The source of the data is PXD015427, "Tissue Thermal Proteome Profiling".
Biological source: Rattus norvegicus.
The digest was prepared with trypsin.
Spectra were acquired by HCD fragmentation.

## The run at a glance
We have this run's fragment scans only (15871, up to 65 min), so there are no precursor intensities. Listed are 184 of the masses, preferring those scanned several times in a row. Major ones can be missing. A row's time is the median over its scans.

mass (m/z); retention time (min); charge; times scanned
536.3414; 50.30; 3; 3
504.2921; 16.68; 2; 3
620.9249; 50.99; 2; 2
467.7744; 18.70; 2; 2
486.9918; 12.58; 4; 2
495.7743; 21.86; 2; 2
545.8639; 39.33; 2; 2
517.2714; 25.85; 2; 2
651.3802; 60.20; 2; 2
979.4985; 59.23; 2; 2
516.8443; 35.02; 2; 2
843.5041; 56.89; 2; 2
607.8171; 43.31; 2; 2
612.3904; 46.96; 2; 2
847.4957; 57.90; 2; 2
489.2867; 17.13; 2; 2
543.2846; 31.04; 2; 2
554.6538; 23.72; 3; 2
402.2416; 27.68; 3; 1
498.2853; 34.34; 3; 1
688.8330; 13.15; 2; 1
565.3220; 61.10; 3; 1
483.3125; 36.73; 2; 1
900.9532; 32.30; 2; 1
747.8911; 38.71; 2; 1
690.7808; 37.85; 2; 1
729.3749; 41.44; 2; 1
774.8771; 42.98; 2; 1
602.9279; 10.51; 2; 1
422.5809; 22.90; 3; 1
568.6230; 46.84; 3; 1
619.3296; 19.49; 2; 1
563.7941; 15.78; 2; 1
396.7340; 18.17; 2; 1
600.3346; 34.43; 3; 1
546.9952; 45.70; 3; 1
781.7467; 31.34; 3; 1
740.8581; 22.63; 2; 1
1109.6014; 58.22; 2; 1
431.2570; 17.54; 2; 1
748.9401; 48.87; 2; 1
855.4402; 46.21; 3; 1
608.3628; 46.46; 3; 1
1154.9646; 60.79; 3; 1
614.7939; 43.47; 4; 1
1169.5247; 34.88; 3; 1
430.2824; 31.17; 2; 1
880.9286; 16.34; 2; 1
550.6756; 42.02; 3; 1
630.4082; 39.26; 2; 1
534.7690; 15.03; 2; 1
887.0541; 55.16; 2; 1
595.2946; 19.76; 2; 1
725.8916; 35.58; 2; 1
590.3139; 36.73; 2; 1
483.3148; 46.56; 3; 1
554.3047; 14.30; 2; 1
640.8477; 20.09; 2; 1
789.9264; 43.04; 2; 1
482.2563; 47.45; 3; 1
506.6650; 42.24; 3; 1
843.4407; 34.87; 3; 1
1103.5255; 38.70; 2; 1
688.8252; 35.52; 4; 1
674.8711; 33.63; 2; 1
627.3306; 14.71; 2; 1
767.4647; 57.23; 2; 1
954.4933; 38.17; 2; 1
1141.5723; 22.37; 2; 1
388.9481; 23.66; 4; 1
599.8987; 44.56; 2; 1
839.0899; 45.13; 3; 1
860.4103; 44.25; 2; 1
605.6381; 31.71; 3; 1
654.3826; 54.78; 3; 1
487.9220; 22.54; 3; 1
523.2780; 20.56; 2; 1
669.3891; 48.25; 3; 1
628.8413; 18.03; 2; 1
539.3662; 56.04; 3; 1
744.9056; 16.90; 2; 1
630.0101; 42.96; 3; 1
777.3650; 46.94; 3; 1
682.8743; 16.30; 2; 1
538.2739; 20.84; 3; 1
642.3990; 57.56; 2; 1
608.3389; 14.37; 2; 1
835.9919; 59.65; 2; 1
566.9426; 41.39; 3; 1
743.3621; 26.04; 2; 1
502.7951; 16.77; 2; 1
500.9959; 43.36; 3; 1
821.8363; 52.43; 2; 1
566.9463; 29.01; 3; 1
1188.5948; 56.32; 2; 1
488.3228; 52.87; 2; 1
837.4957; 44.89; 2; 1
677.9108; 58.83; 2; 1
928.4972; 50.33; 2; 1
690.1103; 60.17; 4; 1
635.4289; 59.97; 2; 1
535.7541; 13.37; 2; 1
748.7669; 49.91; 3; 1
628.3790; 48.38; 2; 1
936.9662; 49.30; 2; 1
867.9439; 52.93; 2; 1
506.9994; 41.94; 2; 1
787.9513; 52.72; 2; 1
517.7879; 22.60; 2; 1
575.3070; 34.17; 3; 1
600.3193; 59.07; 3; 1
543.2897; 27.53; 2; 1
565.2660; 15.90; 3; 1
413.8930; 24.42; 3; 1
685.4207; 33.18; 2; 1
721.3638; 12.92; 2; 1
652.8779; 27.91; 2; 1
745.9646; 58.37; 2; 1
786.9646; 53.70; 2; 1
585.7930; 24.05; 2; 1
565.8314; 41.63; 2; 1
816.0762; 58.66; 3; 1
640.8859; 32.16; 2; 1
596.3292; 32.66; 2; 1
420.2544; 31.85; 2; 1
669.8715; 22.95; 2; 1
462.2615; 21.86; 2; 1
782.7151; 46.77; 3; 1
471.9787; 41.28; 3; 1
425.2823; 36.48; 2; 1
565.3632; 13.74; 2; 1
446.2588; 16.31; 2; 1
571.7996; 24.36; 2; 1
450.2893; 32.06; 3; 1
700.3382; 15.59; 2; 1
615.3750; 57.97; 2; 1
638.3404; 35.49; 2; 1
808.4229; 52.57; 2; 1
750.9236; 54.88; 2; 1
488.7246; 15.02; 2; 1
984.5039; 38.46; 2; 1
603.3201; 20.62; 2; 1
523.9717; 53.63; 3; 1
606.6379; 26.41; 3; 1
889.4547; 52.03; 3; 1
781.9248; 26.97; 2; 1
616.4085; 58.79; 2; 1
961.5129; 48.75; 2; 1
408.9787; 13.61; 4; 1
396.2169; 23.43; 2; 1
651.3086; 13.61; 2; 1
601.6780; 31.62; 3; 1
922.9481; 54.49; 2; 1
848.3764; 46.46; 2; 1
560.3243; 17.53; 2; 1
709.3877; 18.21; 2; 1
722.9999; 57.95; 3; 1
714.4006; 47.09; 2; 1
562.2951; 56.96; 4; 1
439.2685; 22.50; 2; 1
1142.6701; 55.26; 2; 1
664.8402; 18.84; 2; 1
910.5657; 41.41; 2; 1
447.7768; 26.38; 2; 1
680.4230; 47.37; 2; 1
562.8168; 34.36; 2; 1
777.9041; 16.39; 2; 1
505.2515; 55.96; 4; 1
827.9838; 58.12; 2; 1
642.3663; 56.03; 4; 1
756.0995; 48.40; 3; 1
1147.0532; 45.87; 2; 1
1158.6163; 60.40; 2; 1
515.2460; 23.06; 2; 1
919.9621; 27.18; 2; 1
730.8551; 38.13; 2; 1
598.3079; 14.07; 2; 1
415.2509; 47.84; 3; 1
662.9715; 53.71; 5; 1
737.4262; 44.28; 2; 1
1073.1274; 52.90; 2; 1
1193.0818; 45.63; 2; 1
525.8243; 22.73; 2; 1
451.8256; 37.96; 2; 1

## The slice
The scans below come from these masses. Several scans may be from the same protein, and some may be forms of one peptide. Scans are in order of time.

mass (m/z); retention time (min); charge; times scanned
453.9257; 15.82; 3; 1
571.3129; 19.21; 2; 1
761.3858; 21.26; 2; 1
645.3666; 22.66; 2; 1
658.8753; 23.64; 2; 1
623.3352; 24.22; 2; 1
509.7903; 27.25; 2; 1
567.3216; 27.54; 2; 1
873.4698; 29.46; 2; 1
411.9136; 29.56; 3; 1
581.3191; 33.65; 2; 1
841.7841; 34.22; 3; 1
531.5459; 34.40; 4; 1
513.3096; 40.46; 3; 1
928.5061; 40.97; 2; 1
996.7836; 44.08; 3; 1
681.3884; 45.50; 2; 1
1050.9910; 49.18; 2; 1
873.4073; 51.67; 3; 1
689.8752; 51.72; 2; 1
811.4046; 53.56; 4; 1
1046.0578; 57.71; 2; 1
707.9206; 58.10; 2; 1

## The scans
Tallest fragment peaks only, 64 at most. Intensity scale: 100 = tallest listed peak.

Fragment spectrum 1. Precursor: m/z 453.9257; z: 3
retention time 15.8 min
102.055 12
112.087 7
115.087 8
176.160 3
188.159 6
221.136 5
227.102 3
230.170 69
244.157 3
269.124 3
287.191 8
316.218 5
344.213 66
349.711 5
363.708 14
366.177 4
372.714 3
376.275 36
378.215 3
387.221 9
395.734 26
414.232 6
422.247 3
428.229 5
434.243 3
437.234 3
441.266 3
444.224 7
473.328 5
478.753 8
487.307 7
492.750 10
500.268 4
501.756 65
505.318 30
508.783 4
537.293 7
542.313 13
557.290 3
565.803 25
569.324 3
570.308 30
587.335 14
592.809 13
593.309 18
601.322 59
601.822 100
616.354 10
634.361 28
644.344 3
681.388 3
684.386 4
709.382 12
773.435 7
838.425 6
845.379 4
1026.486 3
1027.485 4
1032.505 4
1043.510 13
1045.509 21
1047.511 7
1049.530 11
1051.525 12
What it could be: {"[+229.1629]-GGPEREEK[+229.1629]": "99%"}
Source protein: RNA-binding protein 10 (Rbm10, P70501)
Labelled peaks:
y1 +K[+229.1629] 376.275
y2 +E 505.318
y3 +E 634.361
y4^2+ +R 395.734
y6^2+ +PE 508.783
y7^2+ +G 537.293
b1 +[+229.1629]-G 287.191
b2 +G 344.213
b3 +P 441.266
b4 +E 570.308
b5^2+ +R 363.708
b6^2+ +E 428.229
b7^2+ +E 492.750
y2-H2O 487.307
y2-H2O^2+ 244.157
y3-H2O 616.354
y4-NH3 773.435
y4-NH3^2+ 387.221
y6-NH3^2+ 500.268
b5-NH3 709.382
b6-NH3 838.425
a2 316.218
a4 542.313
immonium E 102.055
immonium R-NH3 112.087
whole tag 230.170

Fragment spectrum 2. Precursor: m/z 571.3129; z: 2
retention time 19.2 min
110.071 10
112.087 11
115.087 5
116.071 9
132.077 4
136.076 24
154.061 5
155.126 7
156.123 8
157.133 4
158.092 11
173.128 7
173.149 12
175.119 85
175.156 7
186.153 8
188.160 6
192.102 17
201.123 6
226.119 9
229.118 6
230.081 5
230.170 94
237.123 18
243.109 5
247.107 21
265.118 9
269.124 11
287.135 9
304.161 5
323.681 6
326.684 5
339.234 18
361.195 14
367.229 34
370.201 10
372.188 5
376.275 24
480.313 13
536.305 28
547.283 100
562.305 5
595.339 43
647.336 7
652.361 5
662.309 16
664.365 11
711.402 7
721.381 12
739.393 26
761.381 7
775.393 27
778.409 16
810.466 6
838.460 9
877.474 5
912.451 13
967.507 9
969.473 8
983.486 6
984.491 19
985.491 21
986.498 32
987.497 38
What it could be: {"[+229.1629]-HLDGSVER": "99%"}
Source protein: T-cell surface glycoprotein CD3 delta chain (Cd3d, P19377)
Labelled peaks:
y1 +R 175.119
y2 +E 304.161
y5 +GSV 547.283
y6 +D 662.309
y7 +L 775.393
b1 +[+229.1629]-H 367.229
b2 +L 480.313
b3 +D 595.339
b4 +G 652.361
b4^2+ 326.684
b5 +S 739.393
b5^2+ 370.201
b6 +V 838.460
b7 +E 967.507
y1-NH3 158.092
y2-NH3 287.135
y4-NH3^2+ 237.123
b5-H2O 721.381
b5-H2O^2+ 361.195
a1 339.234
a5 711.402
a6 810.466
precursor-H2O^2+ 562.305
internal LD-CO 201.123
internal LD 229.118
immonium H 110.071
immonium R-NH3 112.087
whole tag 230.170

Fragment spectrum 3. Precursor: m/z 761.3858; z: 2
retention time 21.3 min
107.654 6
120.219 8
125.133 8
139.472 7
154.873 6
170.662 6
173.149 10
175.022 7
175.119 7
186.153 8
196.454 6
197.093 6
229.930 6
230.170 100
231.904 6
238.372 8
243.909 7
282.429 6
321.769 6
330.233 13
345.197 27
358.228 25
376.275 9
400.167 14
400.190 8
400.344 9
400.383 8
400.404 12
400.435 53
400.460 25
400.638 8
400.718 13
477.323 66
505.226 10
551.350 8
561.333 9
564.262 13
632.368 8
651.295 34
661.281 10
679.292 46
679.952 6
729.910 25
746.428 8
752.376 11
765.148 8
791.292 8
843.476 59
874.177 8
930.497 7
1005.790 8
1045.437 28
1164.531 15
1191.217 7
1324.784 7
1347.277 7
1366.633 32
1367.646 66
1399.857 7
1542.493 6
What it could be: {"[+229.1629]-DC[+57.0215]SSPGPDTK[+229.1629]": "95%"}
Source protein: Poly(ADP-ribose) glycohydrolase (Parg, Q9QYM2)
Labelled peaks:
y1 +K[+229.1629] 376.275
y2 +T 477.323
y5 +GPD 746.428
y6 +P 843.476
y7 +S 930.497
b1 +[+229.1629]-D 345.197
b2 +C[+57.0215] 505.226
b4 +SS 679.292
b8 1045.437
b4-H2O 661.281
a3 564.262
a4 651.295
precursor-H2O^2+ 752.376
whole tag 230.170

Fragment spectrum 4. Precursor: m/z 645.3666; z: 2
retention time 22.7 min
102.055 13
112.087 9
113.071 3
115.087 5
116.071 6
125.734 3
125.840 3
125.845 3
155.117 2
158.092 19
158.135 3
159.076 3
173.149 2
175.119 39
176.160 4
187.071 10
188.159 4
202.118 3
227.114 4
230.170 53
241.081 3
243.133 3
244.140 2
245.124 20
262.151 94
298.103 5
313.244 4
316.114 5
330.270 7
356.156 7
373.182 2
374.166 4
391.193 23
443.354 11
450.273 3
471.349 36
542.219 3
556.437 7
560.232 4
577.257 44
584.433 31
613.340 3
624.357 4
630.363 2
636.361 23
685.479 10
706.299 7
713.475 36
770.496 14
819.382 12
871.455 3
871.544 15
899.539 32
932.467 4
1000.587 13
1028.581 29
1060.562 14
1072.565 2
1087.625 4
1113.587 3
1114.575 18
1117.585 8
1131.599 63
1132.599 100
What it could be: {"[+229.1629]-KLLEGEESR": "55%", "K[+229.1629]LLEGEESR": "40%"}
Too few site-determining ions to place the modification firmly.
Source protein: Vimentin (Vim, P31000) (or a close relative)
Labelled peaks for the leading candidate:
y1 +R 175.119
y2 +S 262.151
y3 +E 391.193
y5 +GE 577.257
y6 +E 706.299
y7 +L 819.382
y8 +L 932.467
b2 +[+229.1629]-KL 471.349
b3 +L 584.433
b4 +E 713.475
b5 +G 770.496
b6 +E 899.539
b6^2+ 450.273
b7 +E 1028.581
y1-NH3 158.092
y2-H2O 244.140
y2-NH3 245.124
y3-H2O 373.182
y3-NH3 374.166
y5-NH3 560.232
a1 330.270
a2 443.354
a3 556.437
a4 685.479
a6 871.544
a7 1000.587
precursor-H2O^2+ 636.361
internal EG-CO 159.076
internal EG 187.071
internal LE 243.133
internal EGE-H2O 298.103
internal EGE 316.114
immonium E 102.055
immonium R-NH3 112.087
whole tag 230.170

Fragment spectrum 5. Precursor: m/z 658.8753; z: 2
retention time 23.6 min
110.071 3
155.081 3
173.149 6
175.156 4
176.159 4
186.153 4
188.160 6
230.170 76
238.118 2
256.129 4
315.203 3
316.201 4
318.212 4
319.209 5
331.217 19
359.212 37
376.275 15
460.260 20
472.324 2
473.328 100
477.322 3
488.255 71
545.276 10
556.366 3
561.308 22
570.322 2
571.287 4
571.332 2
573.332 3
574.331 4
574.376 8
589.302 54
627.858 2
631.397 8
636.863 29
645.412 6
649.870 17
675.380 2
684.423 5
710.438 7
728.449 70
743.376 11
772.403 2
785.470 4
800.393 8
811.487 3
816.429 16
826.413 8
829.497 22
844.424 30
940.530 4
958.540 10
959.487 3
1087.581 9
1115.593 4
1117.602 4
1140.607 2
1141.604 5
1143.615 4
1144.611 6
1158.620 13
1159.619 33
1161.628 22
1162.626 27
What it could be: {"[+229.1629]-EETPGTPK[+229.1629]": "99%"}
Source protein: Translocation protein SEC62 (Sec62, Q7TP42)
Labelled peaks:
y1 +K[+229.1629] 376.275
y2 +P 473.328
y3 +T 574.376
y4 +G 631.397
y4^2+ 316.201
y5 +P 728.449
y6 +T 829.497
y7 +E 958.540
b1 +[+229.1629]-E 359.212
b2 +E 488.255
b3 +T 589.302
b5 +PG 743.376
b6 +T 844.424
y3-H2O 556.366
y5-H2O 710.438
y6-H2O 811.487
y7-H2O 940.530
b3-H2O 571.287
b6-H2O 826.413
a1 331.217
a2 460.260
a3 561.308
a6 816.429
precursor-H2O^2+ 649.870
internal PG 155.081
internal TPG-H2O 238.118
internal TPG 256.129
whole tag 230.170

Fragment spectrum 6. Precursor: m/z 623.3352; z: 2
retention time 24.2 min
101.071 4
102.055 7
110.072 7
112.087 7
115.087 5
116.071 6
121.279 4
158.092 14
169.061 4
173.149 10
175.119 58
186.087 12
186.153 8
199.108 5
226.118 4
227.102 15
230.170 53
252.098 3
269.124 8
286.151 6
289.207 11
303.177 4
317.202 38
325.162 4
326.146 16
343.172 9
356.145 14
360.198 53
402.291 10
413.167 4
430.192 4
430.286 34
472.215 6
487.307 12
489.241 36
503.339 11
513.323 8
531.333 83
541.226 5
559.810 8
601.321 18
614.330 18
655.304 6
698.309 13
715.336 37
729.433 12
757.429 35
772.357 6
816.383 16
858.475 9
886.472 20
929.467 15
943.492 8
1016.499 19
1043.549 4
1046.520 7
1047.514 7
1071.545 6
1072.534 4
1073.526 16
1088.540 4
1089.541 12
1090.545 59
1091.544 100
What it could be: {"[+229.1629]-SLTPEEGQR": "99%"}
Source protein: Signal transducer and activator of transcription (Stat2, Q5XI26)
Labelled peaks:
y1 +R 175.119
y2 +Q 303.177
y3 +G 360.198
y4 +E 489.241
y6 +PE 715.336
y7 +T 816.383
y8 +L 929.467
b1 +[+229.1629]-S 317.202
b2 +L 430.286
b3 +T 531.333
b5 +PE 757.429
b6 +E 886.472
b7 +G 943.492
b8 +Q 1071.545
y1-NH3 158.092
y2-NH3 286.151
y3-NH3 343.172
y4-NH3 472.215
y6-NH3 698.309
b3-H2O 513.323
a1 289.207
a2 402.291
a3 503.339
a5 729.433
a6 858.475
a8 1043.549
precursor-H2O^2+ 614.330
internal GQ 186.087
internal TP 199.108
internal PE 227.102
internal PEE 356.145
internal PEEG 413.167
internal PEEGQ 541.226
immonium Q 101.071
immonium E 102.055
immonium R-NH3 112.087
whole tag 230.170

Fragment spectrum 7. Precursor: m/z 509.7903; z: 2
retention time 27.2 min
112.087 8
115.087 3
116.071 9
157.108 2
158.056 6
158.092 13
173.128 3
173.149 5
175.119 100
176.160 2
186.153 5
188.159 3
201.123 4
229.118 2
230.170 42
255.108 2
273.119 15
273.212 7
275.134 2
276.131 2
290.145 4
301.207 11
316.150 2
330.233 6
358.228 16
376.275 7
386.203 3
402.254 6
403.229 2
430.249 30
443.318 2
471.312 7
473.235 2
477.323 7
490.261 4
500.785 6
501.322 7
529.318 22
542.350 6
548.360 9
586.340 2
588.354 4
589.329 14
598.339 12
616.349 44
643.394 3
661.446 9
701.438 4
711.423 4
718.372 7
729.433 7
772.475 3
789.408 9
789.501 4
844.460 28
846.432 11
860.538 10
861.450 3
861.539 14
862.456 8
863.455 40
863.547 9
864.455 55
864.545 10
What it could be: {"[+229.1629]-AEVSIDR": "99%"}
Source protein: Signal transducer and activator of transcription (Stat2, Q5XI26)
Labelled peaks:
y1 +R 175.119
y2 +D 290.145
y3 +I 403.229
y4 +S 490.261
y5 +V 589.329
y6 +E 718.372
b1 +[+229.1629]-A 301.207
b2 +E 430.249
b3 +V 529.318
b4 +S 616.349
b5 +I 729.433
b6 +D 844.460
y1-H2O 157.108
y1-NH3 158.092
y2-NH3 273.119
y3-NH3 386.203
y4-NH3 473.235
b4-H2O 598.339
b5-H2O 711.423
a1 273.212
a2 402.254
a3 501.322
a4 588.354
a5 701.438
precursor-H2O^2+ 500.785
internal SI-CO 173.128
internal SI 201.123
internal EV 229.118
internal EVS 316.150
immonium R-NH3 112.087
whole tag 230.170

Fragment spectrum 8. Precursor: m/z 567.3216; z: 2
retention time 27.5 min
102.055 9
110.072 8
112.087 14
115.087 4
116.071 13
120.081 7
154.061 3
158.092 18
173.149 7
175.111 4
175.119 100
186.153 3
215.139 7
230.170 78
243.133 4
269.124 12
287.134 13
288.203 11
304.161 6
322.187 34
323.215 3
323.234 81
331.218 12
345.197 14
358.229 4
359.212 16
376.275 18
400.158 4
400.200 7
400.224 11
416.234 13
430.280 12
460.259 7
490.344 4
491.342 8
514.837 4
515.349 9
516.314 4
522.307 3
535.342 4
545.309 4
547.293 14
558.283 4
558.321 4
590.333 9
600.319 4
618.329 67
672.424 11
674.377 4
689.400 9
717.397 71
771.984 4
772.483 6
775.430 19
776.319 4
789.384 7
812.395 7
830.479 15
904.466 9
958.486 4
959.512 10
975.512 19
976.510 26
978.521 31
What it could be: {"[+229.1629]-ETSAVLER": "99%"}
Source protein: Phosphatase and actin regulator (Phactr2, A0A8I5ZSY0)
Labelled peaks:
y1 +R 175.119
y2 +E 304.161
y4 +VL 516.314
y6 +SA 674.377
y7 +T 775.430
b1 +[+229.1629]-E 359.212
b2 +T 460.259
b3 +S 547.293
b4 +A 618.329
b5 +V 717.397
b6 +L 830.479
y1-NH3 158.092
y2-NH3 287.134
b4-H2O 600.319
a1 331.218
a4 590.333
a5 689.400
precursor-H2O^2+ 558.321
internal LE-CO 215.139
internal LE 243.133
immonium E 102.055
immonium R-NH3 112.087
whole tag 230.170

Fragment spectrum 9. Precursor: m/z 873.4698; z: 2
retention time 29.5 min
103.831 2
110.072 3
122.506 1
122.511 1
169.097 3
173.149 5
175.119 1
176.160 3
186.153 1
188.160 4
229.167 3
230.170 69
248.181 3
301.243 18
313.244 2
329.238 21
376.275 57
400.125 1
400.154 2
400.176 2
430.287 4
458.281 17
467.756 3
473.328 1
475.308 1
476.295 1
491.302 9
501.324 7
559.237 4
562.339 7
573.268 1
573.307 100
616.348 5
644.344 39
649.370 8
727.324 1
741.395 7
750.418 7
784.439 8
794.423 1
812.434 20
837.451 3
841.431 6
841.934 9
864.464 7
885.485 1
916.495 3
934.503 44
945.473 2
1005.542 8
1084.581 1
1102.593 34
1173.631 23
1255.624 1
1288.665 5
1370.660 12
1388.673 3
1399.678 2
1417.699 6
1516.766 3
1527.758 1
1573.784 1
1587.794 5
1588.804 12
What it could be: {"[+229.1629]-VEDAPAPSTSADK[+229.1629]": "99%"}
Source protein: Nuclear autoantigenic sperm protein (Nasp, Q66HD3)
Labelled peaks:
y1 +K[+229.1629] 376.275
y2 +D 491.302
y3 +A 562.339
y4 +S 649.370
y5 +T 750.418
y6 +S 837.451
y7 +P 934.503
y7^2+ 467.756
y8 +A 1005.542
y9 +P 1102.593
y10 +A 1173.631
y11 +D 1288.665
y12 +E 1417.699
b1 +[+229.1629]-V 329.238
b2 +E 458.281
b3 +D 573.307
b4 +A 644.344
b5 +P 741.395
b6 +A 812.434
b11 1255.624
b12 +D 1370.660
y7-H2O 916.495
y9-H2O 1084.581
y12-H2O 1399.678
b6-H2O 794.423
a1 301.243
a2 430.287
a4 616.348
a6 784.439
precursor-H2O^2+ 864.464
internal AP 169.097
internal PSTSAD 559.237
whole tag 230.170

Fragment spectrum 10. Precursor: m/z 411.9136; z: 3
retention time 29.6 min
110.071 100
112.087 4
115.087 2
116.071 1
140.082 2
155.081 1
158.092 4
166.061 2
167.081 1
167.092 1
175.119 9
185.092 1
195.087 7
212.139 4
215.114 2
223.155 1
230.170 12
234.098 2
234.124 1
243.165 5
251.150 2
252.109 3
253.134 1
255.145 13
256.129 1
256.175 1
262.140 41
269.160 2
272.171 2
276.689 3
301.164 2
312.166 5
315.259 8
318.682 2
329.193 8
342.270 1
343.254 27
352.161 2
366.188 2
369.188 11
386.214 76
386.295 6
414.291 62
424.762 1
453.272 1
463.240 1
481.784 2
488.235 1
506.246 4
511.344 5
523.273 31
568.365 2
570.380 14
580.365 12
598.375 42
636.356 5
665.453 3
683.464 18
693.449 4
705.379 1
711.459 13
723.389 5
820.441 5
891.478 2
What it could be: {"[+229.1629]-LAPSLHGGPR": "99%"}
Source protein: Cadherin-5 (Cdh5, F1M7E5)
Labelled peaks:
y1 +R 175.119
y2 +P 272.171
y3 +G 329.193
y4 +G 386.214
y5 +H 523.273
y5^2+ 262.140
y6 +L 636.356
y6^2+ 318.682
y7 +S 723.389
y8 +P 820.441
y9 +A 891.478
b1 +[+229.1629]-L 343.254
b2 +A 414.291
b3 +P 511.344
b4 +S 598.375
b5 +L 711.459
b6^2+ +H 424.762
b7^2+ +G 453.272
b8^2+ +G 481.784
y1-NH3 158.092
y2-NH3 255.145
y3-NH3 312.166
y4-NH3 369.188
y5-NH3 506.246
y7-H2O 705.379
b4-H2O 580.365
b5-H2O 693.449
a1 315.259
a2 386.295
a4 570.380
a5 683.464
internal GP 155.081
internal PS-H2O 167.081
internal HG-CO 167.092
internal PS 185.092
internal HG 195.087
internal LH-CO 223.155
internal LH 251.150
internal HGG 252.109
internal APS 256.129
immonium H 110.071
immonium R-NH3 112.087
whole tag 230.170

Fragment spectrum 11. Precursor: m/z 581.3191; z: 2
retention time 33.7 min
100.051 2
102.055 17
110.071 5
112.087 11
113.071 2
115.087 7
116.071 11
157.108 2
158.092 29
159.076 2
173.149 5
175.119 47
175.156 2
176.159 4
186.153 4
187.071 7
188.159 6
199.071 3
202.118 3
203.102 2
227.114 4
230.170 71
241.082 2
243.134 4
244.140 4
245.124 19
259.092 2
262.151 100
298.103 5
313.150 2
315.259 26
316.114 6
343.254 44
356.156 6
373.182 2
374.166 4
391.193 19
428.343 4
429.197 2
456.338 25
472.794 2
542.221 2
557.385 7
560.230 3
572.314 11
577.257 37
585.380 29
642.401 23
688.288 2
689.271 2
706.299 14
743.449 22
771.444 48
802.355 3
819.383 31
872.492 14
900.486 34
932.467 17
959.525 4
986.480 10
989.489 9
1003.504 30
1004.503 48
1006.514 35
What it could be: {"[+229.1629]-LLEGEESR": "99%"}
Source protein: Vimentin (Vim, P31000) (or a close relative)
Labelled peaks:
y1 +R 175.119
y2 +S 262.151
y3 +E 391.193
y5 +GE 577.257
y6 +E 706.299
y7 +L 819.383
b1 +[+229.1629]-L 343.254
b2 +L 456.338
b3 +E 585.380
b4 +G 642.401
b5 +E 771.444
b6 +E 900.486
y1-H2O 157.108
y1-NH3 158.092
y2-H2O 244.140
y2-NH3 245.124
y3-H2O 373.182
y3-NH3 374.166
y5-NH3 560.230
y6-H2O 688.288
y6-NH3 689.271
y7-NH3 802.355
a1 315.259
a2 428.343
a3 557.385
a5 743.449
a6 872.492
precursor-H2O^2+ 572.314
internal EG-CO 159.076
internal EG 187.071
internal EE-H2O 241.082
internal LE 243.134
internal EE 259.092
internal EGE-H2O 298.103
internal EGE 316.114
internal LEGE 429.197
immonium E 102.055
immonium R-NH3 112.087
whole tag 230.170

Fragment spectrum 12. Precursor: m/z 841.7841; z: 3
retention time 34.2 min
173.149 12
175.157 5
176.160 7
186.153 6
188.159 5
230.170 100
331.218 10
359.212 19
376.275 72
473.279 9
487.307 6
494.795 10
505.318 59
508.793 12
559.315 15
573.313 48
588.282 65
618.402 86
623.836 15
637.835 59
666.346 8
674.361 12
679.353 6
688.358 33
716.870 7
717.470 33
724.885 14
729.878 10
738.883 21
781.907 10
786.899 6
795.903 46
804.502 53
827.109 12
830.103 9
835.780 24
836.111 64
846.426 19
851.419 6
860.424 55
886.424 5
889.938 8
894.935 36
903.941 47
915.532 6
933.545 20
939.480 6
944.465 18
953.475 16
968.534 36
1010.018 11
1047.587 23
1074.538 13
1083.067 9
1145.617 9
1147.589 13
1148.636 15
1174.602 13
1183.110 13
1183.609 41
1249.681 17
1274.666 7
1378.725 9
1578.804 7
What it could be: {"[+229.1629]-ENDK[+229.1629]AEETTNESVLEK[+229.1629]": "99%"}
Source protein: Nuclear autoantigenic sperm protein (Nasp, Q66HD3)
Labelled peaks:
y1 +K[+229.1629] 376.275
y2 +E 505.318
y3 +L 618.402
y4 +V 717.470
y5 +S 804.502
y6 +E 933.545
y7 +N 1047.587
y8 +T 1148.636
y9 +T 1249.681
y10 +E 1378.725
y12 +AE 1578.804
y13^2+ +K[+229.1629] 968.534
y15^2+ +ND 1083.067
b1 +[+229.1629]-E 359.212
b3 +ND 588.282
b4^2+ +K[+229.1629] 473.279
b5^2+ +A 508.793
b6 +E 1145.617
b6^2+ 573.313
b7 +E 1274.666
b7^2+ 637.835
b8^2+ +T 688.358
b9^2+ +T 738.883
b10^2+ +N 795.903
b11^2+ +E 860.424
b12^2+ +S 903.941
b13^2+ +V 953.475
b14^2+ +L 1010.018
b15^2+ +E 1074.538
y2-H2O 487.307
y6-H2O 915.532
b8-H2O^2+ 679.353
b9-H2O^2+ 729.878
b10-H2O^2+ 786.899
b11-H2O^2+ 851.419
b12-H2O^2+ 894.935
b13-H2O^2+ 944.465
a1 331.218
precursor-H2O^3+ 835.780
precursor-NH3^3+ 836.111
whole tag 230.170

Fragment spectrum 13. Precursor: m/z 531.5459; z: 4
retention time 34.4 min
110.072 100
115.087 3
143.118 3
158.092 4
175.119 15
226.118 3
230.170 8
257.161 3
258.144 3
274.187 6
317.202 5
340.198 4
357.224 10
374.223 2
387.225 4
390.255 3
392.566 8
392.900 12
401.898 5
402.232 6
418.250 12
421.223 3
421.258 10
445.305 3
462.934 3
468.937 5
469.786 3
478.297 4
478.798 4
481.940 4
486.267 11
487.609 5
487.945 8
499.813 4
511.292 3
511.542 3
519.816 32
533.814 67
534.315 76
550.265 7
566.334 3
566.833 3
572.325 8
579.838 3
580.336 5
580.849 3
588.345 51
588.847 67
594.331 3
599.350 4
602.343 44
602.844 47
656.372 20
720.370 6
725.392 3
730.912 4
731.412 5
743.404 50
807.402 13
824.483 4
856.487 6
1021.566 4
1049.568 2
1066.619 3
What it could be: {"[+229.1629]-STPGLRPQHLSGLEM[+15.9949]VR": "99%"}
Source protein: RNA 3'-terminal phosphate cyclase (Rtca, A0A8I6AF49)
Labelled peaks:
y1 +R 175.119
y2 +V 274.187
y3 +M[+15.9949] 421.223
y4 +E 550.265
y6 +GL 720.370
y7 +S 807.402
b1 +[+229.1629]-S 317.202
b2 +T 418.250
b4 +PG 572.325
b6^2+ +LR 421.258
b7^2+ +P 469.786
b8 +Q 1066.619
b8^2+ 533.814
b9^2+ +H 602.343
b9^3+ 401.898
b12^2+ +LSG 730.912
b12^3+ 487.609
y1-NH3 158.092
y2-NH3 257.161
y3-CH4SO 357.224
y4-CH4SO 486.267
y5-CH4SO 599.350
y6-CH4SO 656.372
y7-CH4SO 743.404
y8-CH4SO 856.487
b6-NH3 824.483
a2 390.255
internal LSG 258.144
immonium H 110.072
whole tag 230.170
b9^3+ M+1 402.232
b8^2+ M+1 534.315
b9^2+ M+1 602.844
b12^2+ M+1 731.412

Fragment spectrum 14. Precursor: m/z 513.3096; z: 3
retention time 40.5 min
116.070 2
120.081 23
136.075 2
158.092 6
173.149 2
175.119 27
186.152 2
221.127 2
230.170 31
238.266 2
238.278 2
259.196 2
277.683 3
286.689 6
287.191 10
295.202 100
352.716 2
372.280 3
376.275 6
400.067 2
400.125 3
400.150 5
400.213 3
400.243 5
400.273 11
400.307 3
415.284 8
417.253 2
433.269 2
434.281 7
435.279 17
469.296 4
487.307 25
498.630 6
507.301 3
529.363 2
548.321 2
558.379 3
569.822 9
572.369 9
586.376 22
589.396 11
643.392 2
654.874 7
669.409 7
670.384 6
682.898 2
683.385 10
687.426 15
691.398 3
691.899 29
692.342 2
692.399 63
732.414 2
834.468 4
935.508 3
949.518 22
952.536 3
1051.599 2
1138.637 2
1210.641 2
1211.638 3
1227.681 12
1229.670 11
What it could be: {"[+229.1629]-GLSVTFDGK[+229.1629]R": "99%"}
Source protein: Actin-histidine N-methyltransferase (Setd3, G3V6U9)
Labelled peaks:
y1 +R 175.119
y3 +GK[+229.1629] 589.396
y3^2+ 295.202
y4^2+ +D 352.716
y6 +TF 952.536
y7 +V 1051.599
y8 +S 1138.637
y8^2+ 569.822
b1 +[+229.1629]-G 287.191
b2 +L 400.273
b3 +S 487.307
b4 +V 586.376
b5 +T 687.426
b7 +FD 949.518
y1-NH3 158.092
y3-NH3 572.369
y3-NH3^2+ 286.689
y5-NH3 834.468
y6-NH3 935.508
b3-H2O 469.296
b5-H2O 669.409
a1 259.196
a2 372.280
a4 558.379
precursor-H2O^3+ 507.301
internal GK[+229.1629] 415.284
immonium F 120.081
whole tag 230.170

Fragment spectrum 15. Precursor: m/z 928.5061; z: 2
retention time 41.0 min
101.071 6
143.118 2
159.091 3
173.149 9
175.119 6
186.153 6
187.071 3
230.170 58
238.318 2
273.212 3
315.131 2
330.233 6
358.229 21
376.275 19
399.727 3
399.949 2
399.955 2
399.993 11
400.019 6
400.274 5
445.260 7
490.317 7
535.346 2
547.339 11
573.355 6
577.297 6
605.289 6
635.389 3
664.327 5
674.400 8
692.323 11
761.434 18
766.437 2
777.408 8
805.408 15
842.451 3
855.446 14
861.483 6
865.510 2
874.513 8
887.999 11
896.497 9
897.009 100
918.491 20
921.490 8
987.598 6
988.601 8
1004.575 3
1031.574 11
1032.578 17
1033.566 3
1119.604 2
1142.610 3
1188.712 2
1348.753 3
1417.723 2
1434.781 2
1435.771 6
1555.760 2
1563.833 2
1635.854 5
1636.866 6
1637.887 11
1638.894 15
What it could be: {"[+229.1629]-QSC[+57.0215]SILISTM[+15.9949]NK[+229.1629]": "99%"}
Source protein: Dynactin subunit 1 (Dctn1, P28023)
Labelled peaks:
y1 +K[+229.1629] 376.275
y2 +N 490.317
b1 +[+229.1629]-Q 358.229
b2 +S 445.260
b3 +C[+57.0215] 605.289
b4 +S 692.323
b5 +I 805.408
b6 +L 918.491
b7 +I 1031.574
y3-CH4SO 573.355
y4-CH4SO 674.400
y5-CH4SO 761.434
y6-CH4SO 874.513
y6-NH3 921.490
y7-CH4SO 987.598
y11-CH4SO 1434.781
a1 330.233
a3 577.297
a4 664.327
a5 777.408
immonium Q 101.071
whole tag 230.170

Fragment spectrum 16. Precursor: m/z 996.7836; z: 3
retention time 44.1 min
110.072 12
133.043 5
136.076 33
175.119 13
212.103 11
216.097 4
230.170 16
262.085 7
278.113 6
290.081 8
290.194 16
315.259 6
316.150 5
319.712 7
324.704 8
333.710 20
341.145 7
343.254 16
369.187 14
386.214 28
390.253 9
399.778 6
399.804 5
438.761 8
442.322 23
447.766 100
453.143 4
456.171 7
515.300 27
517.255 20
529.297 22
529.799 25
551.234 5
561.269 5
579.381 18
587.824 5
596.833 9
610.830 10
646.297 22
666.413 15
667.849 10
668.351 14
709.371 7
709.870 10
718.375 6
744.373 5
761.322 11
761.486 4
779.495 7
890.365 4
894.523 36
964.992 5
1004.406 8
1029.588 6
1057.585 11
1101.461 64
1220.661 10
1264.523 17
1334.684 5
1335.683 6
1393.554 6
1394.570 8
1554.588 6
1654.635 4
What it could be: {"[+229.1629]-IVHSLDYYNTC[+57.0215]EYPNEDEMPNR": "99%"}
Source protein: Arsenite-resistance protein 2 (Srrt, A0A8I6AM26)
Labelled peaks:
y1 +R 175.119
y3 +PN 386.214
y4 +M 517.255
y5 +E 646.297
y6 +D 761.322
y7 +E 890.365
y8 +N 1004.406
y9 +P 1101.461
y9^2+ 551.234
y10 +Y 1264.523
y13 +TC[+57.0215]E 1654.635
b1 +[+229.1629]-I 343.254
b2 +V 442.322
b3 +H 579.381
b3^2+ 290.194
b4 +S 666.413
b4^2+ 333.710
b5 +L 779.495
b5^2+ 390.253
b6 +D 894.523
b6^2+ 447.766
b7 +Y 1057.585
b7^2+ 529.297
b8 +Y 1220.661
b8^2+ 610.830
b9 +N 1334.684
b9^2+ 667.849
b10^2+ +T 718.375
y3-NH3 369.187
b4-H2O^2+ 324.704
b5-H2O 761.486
b6-H2O^2+ 438.761
b10-H2O^2+ 709.371
a1 315.259
a7 1029.588
internal PN 212.103
internal NT 216.097
internal TC[+57.0215] 262.085
internal YN 278.113
internal C[+57.0215]E 290.081
internal SLD 316.150
internal PNE 341.145
internal C[+57.0215]EY 453.143
internal PNED 456.171
immonium H 110.072
immonium C(cam) 133.043
immonium Y 136.076
whole tag 230.170
b7^2+ M+1 529.799
b9^2+ M+1 668.351
b10-H2O^2+ M+1 709.870
b9 M+1 1335.683

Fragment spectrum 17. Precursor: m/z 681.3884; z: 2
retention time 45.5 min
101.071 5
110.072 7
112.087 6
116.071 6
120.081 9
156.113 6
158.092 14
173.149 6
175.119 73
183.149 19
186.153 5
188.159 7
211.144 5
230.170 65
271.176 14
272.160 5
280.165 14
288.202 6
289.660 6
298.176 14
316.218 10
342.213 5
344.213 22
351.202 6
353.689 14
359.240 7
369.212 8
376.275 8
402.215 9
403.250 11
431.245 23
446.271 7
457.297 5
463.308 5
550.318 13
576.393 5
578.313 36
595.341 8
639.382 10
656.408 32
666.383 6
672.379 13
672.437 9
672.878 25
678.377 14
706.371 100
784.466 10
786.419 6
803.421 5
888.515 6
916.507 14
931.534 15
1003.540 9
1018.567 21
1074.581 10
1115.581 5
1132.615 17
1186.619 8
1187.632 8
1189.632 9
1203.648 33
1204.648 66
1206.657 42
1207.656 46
What it could be: {"[+229.1629]-NSFQPISALR": "99%"}
Source protein: RNA-binding protein 10 (Rbm10, P70501)
Labelled peaks:
y1 +R 175.119
y2 +L 288.202
y3 +A 359.240
y4 +S 446.271
y6 +PI 656.408
y7 +Q 784.466
y8 +F 931.534
y9 +S 1018.567
b1 +[+229.1629]-N 344.213
b2 +S 431.245
b3 +F 578.313
b4 +Q 706.371
b5 +P 803.421
b6 +I 916.507
b7 +S 1003.540
b8 +A 1074.581
y1-NH3 158.092
y2-NH3 271.176
y3-NH3 342.213
y6-NH3 639.382
a1 316.218
a2 403.250
a3 550.318
a4 678.377
a6 888.515
precursor-H2O^2+ 672.379
precursor-NH3^2+ 672.878
internal PI-CO 183.149
internal PI 211.144
internal ISA 272.160
internal PIS-H2O 280.165
internal PIS 298.176
internal PISA 369.212
immonium Q 101.071
immonium R-NH3 112.087
immonium F 120.081
whole tag 230.170

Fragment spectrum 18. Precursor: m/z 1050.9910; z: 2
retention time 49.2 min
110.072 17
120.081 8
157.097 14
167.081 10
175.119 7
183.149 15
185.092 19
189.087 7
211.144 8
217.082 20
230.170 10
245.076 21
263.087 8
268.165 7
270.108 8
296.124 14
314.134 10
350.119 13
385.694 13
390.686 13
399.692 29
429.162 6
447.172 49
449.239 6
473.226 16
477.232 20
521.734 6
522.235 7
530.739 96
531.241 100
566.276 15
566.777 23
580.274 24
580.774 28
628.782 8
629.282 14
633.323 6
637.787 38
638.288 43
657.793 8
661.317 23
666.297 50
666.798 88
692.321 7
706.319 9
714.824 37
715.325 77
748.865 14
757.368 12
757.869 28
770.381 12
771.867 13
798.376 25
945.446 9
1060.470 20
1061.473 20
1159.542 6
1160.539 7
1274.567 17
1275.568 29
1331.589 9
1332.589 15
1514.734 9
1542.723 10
What it could be: {"[+229.1629]-SC[+57.0215]PSHFDVDGPLIPSED": "99%"}
Source protein: Signal transducer and activator of transcription (Stat2, Q5XI26)
Labelled peaks:
y2 +ED 263.087
y3 +S 350.119
y4 +P 447.172
b2 +[+229.1629]-SC[+57.0215] 477.232
b4 +PS 661.317
b5 +H 798.376
b6 +F 945.446
b7 +D 1060.470
b8 +V 1159.542
b8^2+ 580.274
b9 +D 1274.567
b9^2+ 637.787
b10 +G 1331.589
b10^2+ 666.297
b11^2+ +P 714.824
y2-H2O 245.076
y4-H2O 429.162
b9-H2O^2+ 628.782
a2 449.239
a4 633.323
a5 770.381
internal GPL 268.165
internal DGP 270.108
internal PSE-H2O 296.124
internal PSE 314.134
immonium H 110.072
immonium F 120.081
whole tag 230.170
b8^2+ M+1 580.774
b9^2+ M+1 638.288
b7 M+1 1061.473
b8 M+1 1160.539
b10 M+1 1332.589

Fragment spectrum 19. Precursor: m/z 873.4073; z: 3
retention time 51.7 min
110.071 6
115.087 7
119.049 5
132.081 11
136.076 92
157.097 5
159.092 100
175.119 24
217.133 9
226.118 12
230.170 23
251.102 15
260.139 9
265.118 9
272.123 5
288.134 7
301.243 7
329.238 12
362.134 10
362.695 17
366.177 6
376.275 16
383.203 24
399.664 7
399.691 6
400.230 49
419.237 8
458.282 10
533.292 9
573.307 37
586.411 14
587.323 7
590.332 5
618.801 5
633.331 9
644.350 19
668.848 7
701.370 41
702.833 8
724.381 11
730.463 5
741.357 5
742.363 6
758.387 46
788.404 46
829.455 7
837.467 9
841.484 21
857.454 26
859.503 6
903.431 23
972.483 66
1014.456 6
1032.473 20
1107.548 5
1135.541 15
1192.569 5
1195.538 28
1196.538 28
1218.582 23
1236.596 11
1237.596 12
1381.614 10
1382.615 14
What it could be: {"[+229.1629]-VEDQGVDYTWYEDSGPFPQR isolated at M+1": "99%"}
Source protein: CD48 antigen (Cd48, P10252)
Labelled peaks:
y1 +R 175.119
y3 +PQ 400.230
y5 +PF 644.350
y7 +SG 788.404
y8 +D 903.431
y9 +E 1032.473
y10 +Y 1195.538
y11 +W 1381.614
b1 +[+229.1629]-V 329.238
b2 +E 458.282
b3 +D 573.307
b4 +Q 701.370
b5 +G 758.387
b6 +V 857.454
b7 +D 972.483
b8 +Y 1135.541
b9 +T 1236.596
y3-NH3 383.203
y9-H2O 1014.456
b5-NH3 741.357
b9-H2O 1218.582
a1 301.243
a6 829.455
a8 1107.548
internal GV 157.097
internal PQ 226.118
internal TW-CO 260.139
internal YT 265.118
internal GVD 272.123
internal TW 288.134
immonium Y 136.076
immonium W 159.092
whole tag 230.170
b5-NH3 M+1 742.363
y10 M+1 1196.538
b9 M+1 1237.596
y11 M+1 1382.615

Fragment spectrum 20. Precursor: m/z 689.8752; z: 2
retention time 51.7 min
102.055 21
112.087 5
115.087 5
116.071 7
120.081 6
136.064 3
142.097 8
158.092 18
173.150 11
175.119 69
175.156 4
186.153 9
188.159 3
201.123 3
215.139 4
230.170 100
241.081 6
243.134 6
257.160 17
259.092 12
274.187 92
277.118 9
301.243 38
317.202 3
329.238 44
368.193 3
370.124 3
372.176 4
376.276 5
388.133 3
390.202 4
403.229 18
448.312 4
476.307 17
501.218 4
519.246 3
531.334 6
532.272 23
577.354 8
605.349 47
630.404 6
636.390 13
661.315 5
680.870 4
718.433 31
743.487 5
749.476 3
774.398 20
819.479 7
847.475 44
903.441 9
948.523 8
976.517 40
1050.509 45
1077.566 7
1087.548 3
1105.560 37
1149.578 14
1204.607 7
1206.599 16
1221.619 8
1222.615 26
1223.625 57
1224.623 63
What it could be: {"[+229.1629]-VFELEEEVR": "99%"}
Source protein: WD repeat-containing protein 18 (Wdr18, Q499N3)
Labelled peaks:
y1 +R 175.119
y2 +V 274.187
y3 +E 403.229
y4 +E 532.272
y5 +E 661.315
y6 +L 774.398
y7 +E 903.441
y8 +F 1050.509
b1 +[+229.1629]-V 329.238
b2 +F 476.307
b3 +E 605.349
b4 +L 718.433
b5 +E 847.475
b6 +E 976.517
b7 +E 1105.560
y1-NH3 158.092
y2-NH3 257.160
b7-H2O 1087.548
a1 301.243
a2 448.312
a3 577.354
a5 819.479
a6 948.523
a7 1077.566
precursor-H2O^2+ 680.870
internal EL-CO 215.139
internal EE-H2O 241.081
internal EL 243.134
internal EE 259.092
internal FE 277.118
internal EEE-H2O 370.124
internal ELE 372.176
internal EEE 388.133
internal FEL 390.202
internal ELEE 501.218
internal FELE 519.246
immonium E 102.055
immonium R-NH3 112.087
immonium F 120.081
whole tag 230.170

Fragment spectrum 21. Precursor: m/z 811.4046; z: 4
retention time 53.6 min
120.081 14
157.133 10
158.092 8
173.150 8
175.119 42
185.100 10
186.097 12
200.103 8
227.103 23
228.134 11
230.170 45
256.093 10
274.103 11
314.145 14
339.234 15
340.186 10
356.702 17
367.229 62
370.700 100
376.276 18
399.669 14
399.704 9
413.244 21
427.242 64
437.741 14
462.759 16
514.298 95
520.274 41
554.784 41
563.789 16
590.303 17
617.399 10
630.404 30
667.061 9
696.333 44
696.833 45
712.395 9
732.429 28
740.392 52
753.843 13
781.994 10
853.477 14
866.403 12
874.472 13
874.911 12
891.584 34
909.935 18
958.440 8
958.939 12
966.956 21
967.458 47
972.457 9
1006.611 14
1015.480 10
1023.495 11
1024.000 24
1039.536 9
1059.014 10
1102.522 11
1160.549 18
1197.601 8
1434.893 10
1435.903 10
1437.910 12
What it could be: {"[+229.1629]-HFPELADSAINAQLDLC[+57.0215]EDEDVSIRR": "99%"}
Source protein: Apoptosis inhibitor 5 (Api5, B1WC49)
Labelled peaks:
y1 +R 175.119
y5 630.404
y7 +ED 874.472
y7^2+ 437.741
y11^2+ 696.333
y12^2+ +D 753.843
y15^2+ +AQL 909.935
y16^2+ +N 966.956
y17^2+ +I 1023.495
y18^2+ +A 1059.014
y19^2+ +S 1102.522
b1 +[+229.1629]-H 367.229
b2 +F 514.298
b4 +PE 740.392
b4^2+ 370.700
b5 +L 853.477
b5^2+ 427.242
b6^2+ +A 462.759
b7 +D 1039.536
b7^2+ 520.274
b8^2+ +S 563.789
b9 +A 1197.601
y1-NH3 158.092
y16-NH3^2+ 958.440
b8-H2O^2+ 554.784
b9-H2O^2+ 590.303
a1 339.234
a4 712.395
internal AQ 200.103
internal PE 227.103
internal IN 228.134
internal ADS-H2O 256.093
internal ADS 274.103
internal NAQ 314.145
internal PEL 340.186
immonium F 120.081
whole tag 230.170
y11^2+ M+1 696.833
y16-NH3^2+ M+1 958.939
y16^2+ M+1 967.458
y17^2+ M+1 1024.000

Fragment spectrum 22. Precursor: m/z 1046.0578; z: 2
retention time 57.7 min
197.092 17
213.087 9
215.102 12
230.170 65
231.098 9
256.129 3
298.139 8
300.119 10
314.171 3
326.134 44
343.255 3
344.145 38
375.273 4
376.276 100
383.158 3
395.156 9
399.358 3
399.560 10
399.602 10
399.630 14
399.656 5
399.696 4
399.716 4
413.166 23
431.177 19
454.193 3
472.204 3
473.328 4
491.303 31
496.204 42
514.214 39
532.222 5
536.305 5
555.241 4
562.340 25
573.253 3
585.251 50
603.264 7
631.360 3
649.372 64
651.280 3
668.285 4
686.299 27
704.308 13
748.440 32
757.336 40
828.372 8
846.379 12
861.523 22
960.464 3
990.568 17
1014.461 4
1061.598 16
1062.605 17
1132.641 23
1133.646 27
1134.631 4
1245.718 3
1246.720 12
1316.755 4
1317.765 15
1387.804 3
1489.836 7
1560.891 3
What it could be: {"[+42.0106]-ATESTATAAIAAELVSADK[+229.1629]": "99%"}
Source protein: Nuclear autoantigenic sperm protein (Nasp, Q66HD3)
Labelled peaks:
y1 +K[+229.1629] 376.276
y2 +D 491.303
y3 +A 562.340
y4 +S 649.372
y5 +V 748.440
y6 +L 861.523
y7 +E 990.568
y8 +A 1061.598
y9 +A 1132.641
y10 +I 1245.718
y11 +A 1316.755
y12 +A 1387.804
b2 +[+42.0106]-AT 215.102
b3 +E 344.145
b4 +S 431.177
b5 +T 532.222
b6 +A 603.264
b7 +T 704.308
b9 +AA 846.379
y4-H2O 631.360
b2-H2O 197.092
b3-H2O 326.134
b4-H2O 413.166
b5-H2O 514.214
b6-H2O 585.251
b7-H2O 686.299
b8-H2O 757.336
b9-H2O 828.372
internal TE-H2O 213.087
internal TE 231.098
internal AEL 314.171
whole tag 230.170
y8 M+1 1062.605
y9 M+1 1133.646

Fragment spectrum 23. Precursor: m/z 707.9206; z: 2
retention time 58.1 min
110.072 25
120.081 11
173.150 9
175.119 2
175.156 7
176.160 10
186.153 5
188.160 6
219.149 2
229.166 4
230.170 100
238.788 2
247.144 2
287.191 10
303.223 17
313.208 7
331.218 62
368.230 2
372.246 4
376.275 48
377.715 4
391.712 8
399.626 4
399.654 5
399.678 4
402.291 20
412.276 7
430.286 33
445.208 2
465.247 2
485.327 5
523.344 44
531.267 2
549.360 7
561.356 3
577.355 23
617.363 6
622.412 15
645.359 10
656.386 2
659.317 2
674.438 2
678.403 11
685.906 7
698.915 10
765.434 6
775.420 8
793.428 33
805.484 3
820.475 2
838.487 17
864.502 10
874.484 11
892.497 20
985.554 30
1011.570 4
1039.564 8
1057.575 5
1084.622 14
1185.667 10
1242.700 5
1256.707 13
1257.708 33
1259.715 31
What it could be: {"[+229.1629]-TVFESVFK[+229.1629]": "99%"}
Source protein: CD48 antigen (Cd48, P10252)
Labelled peaks:
y1 +K[+229.1629] 376.275
y2 +F 523.344
y3 +V 622.412
y5 +ES 838.487
y6 +F 985.554
y7 +V 1084.622
b1 +[+229.1629]-T 331.218
b2 +V 430.286
b3 +F 577.355
b5 +ES 793.428
b6 +V 892.497
b7 +F 1039.564
y5-H2O 820.475
b2-H2O 412.276
b5-H2O 775.420
b6-H2O 874.484
a1 303.223
a2 402.291
a3 549.360
a5 765.434
a6 864.502
a7 1011.570
precursor-H2O^2+ 698.915
internal VF-CO 219.149
internal VF 247.144
immonium F 120.081
whole tag 230.170

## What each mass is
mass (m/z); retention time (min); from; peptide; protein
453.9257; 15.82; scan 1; [+229.1629]-GGPEREEK[+229.1629]; Rbm10
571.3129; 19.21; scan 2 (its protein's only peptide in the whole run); [+229.1629]-HLDGSVER; Cd3d (rests on one peptide)
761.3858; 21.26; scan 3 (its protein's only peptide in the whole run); [+229.1629]-DC[+57.0215]SSPGPDTK[+229.1629]; Parg (rests on one peptide)
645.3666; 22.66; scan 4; [+229.1629]-KLLEGEESR (site uncertain); Vim (or a close relative)
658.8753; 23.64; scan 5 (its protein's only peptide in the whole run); [+229.1629]-EETPGTPK[+229.1629]; Sec62 (rests on one peptide)
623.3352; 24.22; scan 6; [+229.1629]-SLTPEEGQR; Stat2
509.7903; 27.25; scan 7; [+229.1629]-AEVSIDR; Stat2
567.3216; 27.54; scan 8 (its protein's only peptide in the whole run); [+229.1629]-ETSAVLER; Phactr2 (rests on one peptide)
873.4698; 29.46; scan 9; [+229.1629]-VEDAPAPSTSADK[+229.1629]; Nasp
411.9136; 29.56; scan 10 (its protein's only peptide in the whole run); [+229.1629]-LAPSLHGGPR; Cdh5 (rests on one peptide)
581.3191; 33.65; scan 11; [+229.1629]-LLEGEESR; Vim (or a close relative)
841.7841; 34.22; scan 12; [+229.1629]-ENDK[+229.1629]AEETTNESVLEK[+229.1629]; Nasp
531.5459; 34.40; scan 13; [+229.1629]-STPGLRPQHLSGLEM[+15.9949]VR; Rtca
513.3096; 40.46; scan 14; [+229.1629]-GLSVTFDGK[+229.1629]R; Setd3
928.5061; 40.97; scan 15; [+229.1629]-QSC[+57.0215]SILISTM[+15.9949]NK[+229.1629]; Dctn1
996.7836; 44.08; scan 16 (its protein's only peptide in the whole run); [+229.1629]-IVHSLDYYNTC[+57.0215]EYPNEDEMPNR; Srrt (rests on one peptide)
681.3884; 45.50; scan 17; [+229.1629]-NSFQPISALR; Rbm10
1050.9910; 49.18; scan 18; [+229.1629]-SC[+57.0215]PSHFDVDGPLIPSED; Stat2
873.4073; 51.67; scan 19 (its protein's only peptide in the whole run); [+229.1629]-VEDQGVDYTWYEDSGPFPQR isolated at M+1; Cd48 (rests on one peptide)
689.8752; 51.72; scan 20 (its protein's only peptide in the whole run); [+229.1629]-VFELEEEVR; Wdr18 (rests on one peptide)
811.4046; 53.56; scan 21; [+229.1629]-HFPELADSAINAQLDLC[+57.0215]EDEDVSIRR; Api5
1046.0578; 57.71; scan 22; [+42.0106]-ATESTATAAIAAELVSADK[+229.1629]; Nasp
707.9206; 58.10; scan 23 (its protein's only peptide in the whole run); [+229.1629]-TVFESVFK[+229.1629]; Cd48 (rests on one peptide)

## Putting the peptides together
- Scans 1 and 17: 2 peptides of RNA-binding protein 10 (Rbm10, P70501). These scans cover residues 593-602 and 667-674 of its 852 residues.
- Scans 4 and 11: 2 peptides of Vimentin (Vim, P31000). These scans cover residues 402-410 of its 466 residues. Each could also come from a close relative.
- Scans 6, 7 and 18: 3 peptides of Signal transducer and activator of transcription (Stat2, Q5XI26). These scans cover residues 360-366, 385-393 and 826-842 of its 842 residues.
- Scans 9, 12 and 22: 3 peptides of Nuclear autoantigenic sperm protein (Nasp, Q66HD3). These scans cover residues 2-33 and 474-489 of its 776 residues.
- Scans 19 and 23: 2 peptides of CD48 antigen (Cd48, P10252). These scans cover residues 74-81 and 153-172 of its 240 residues.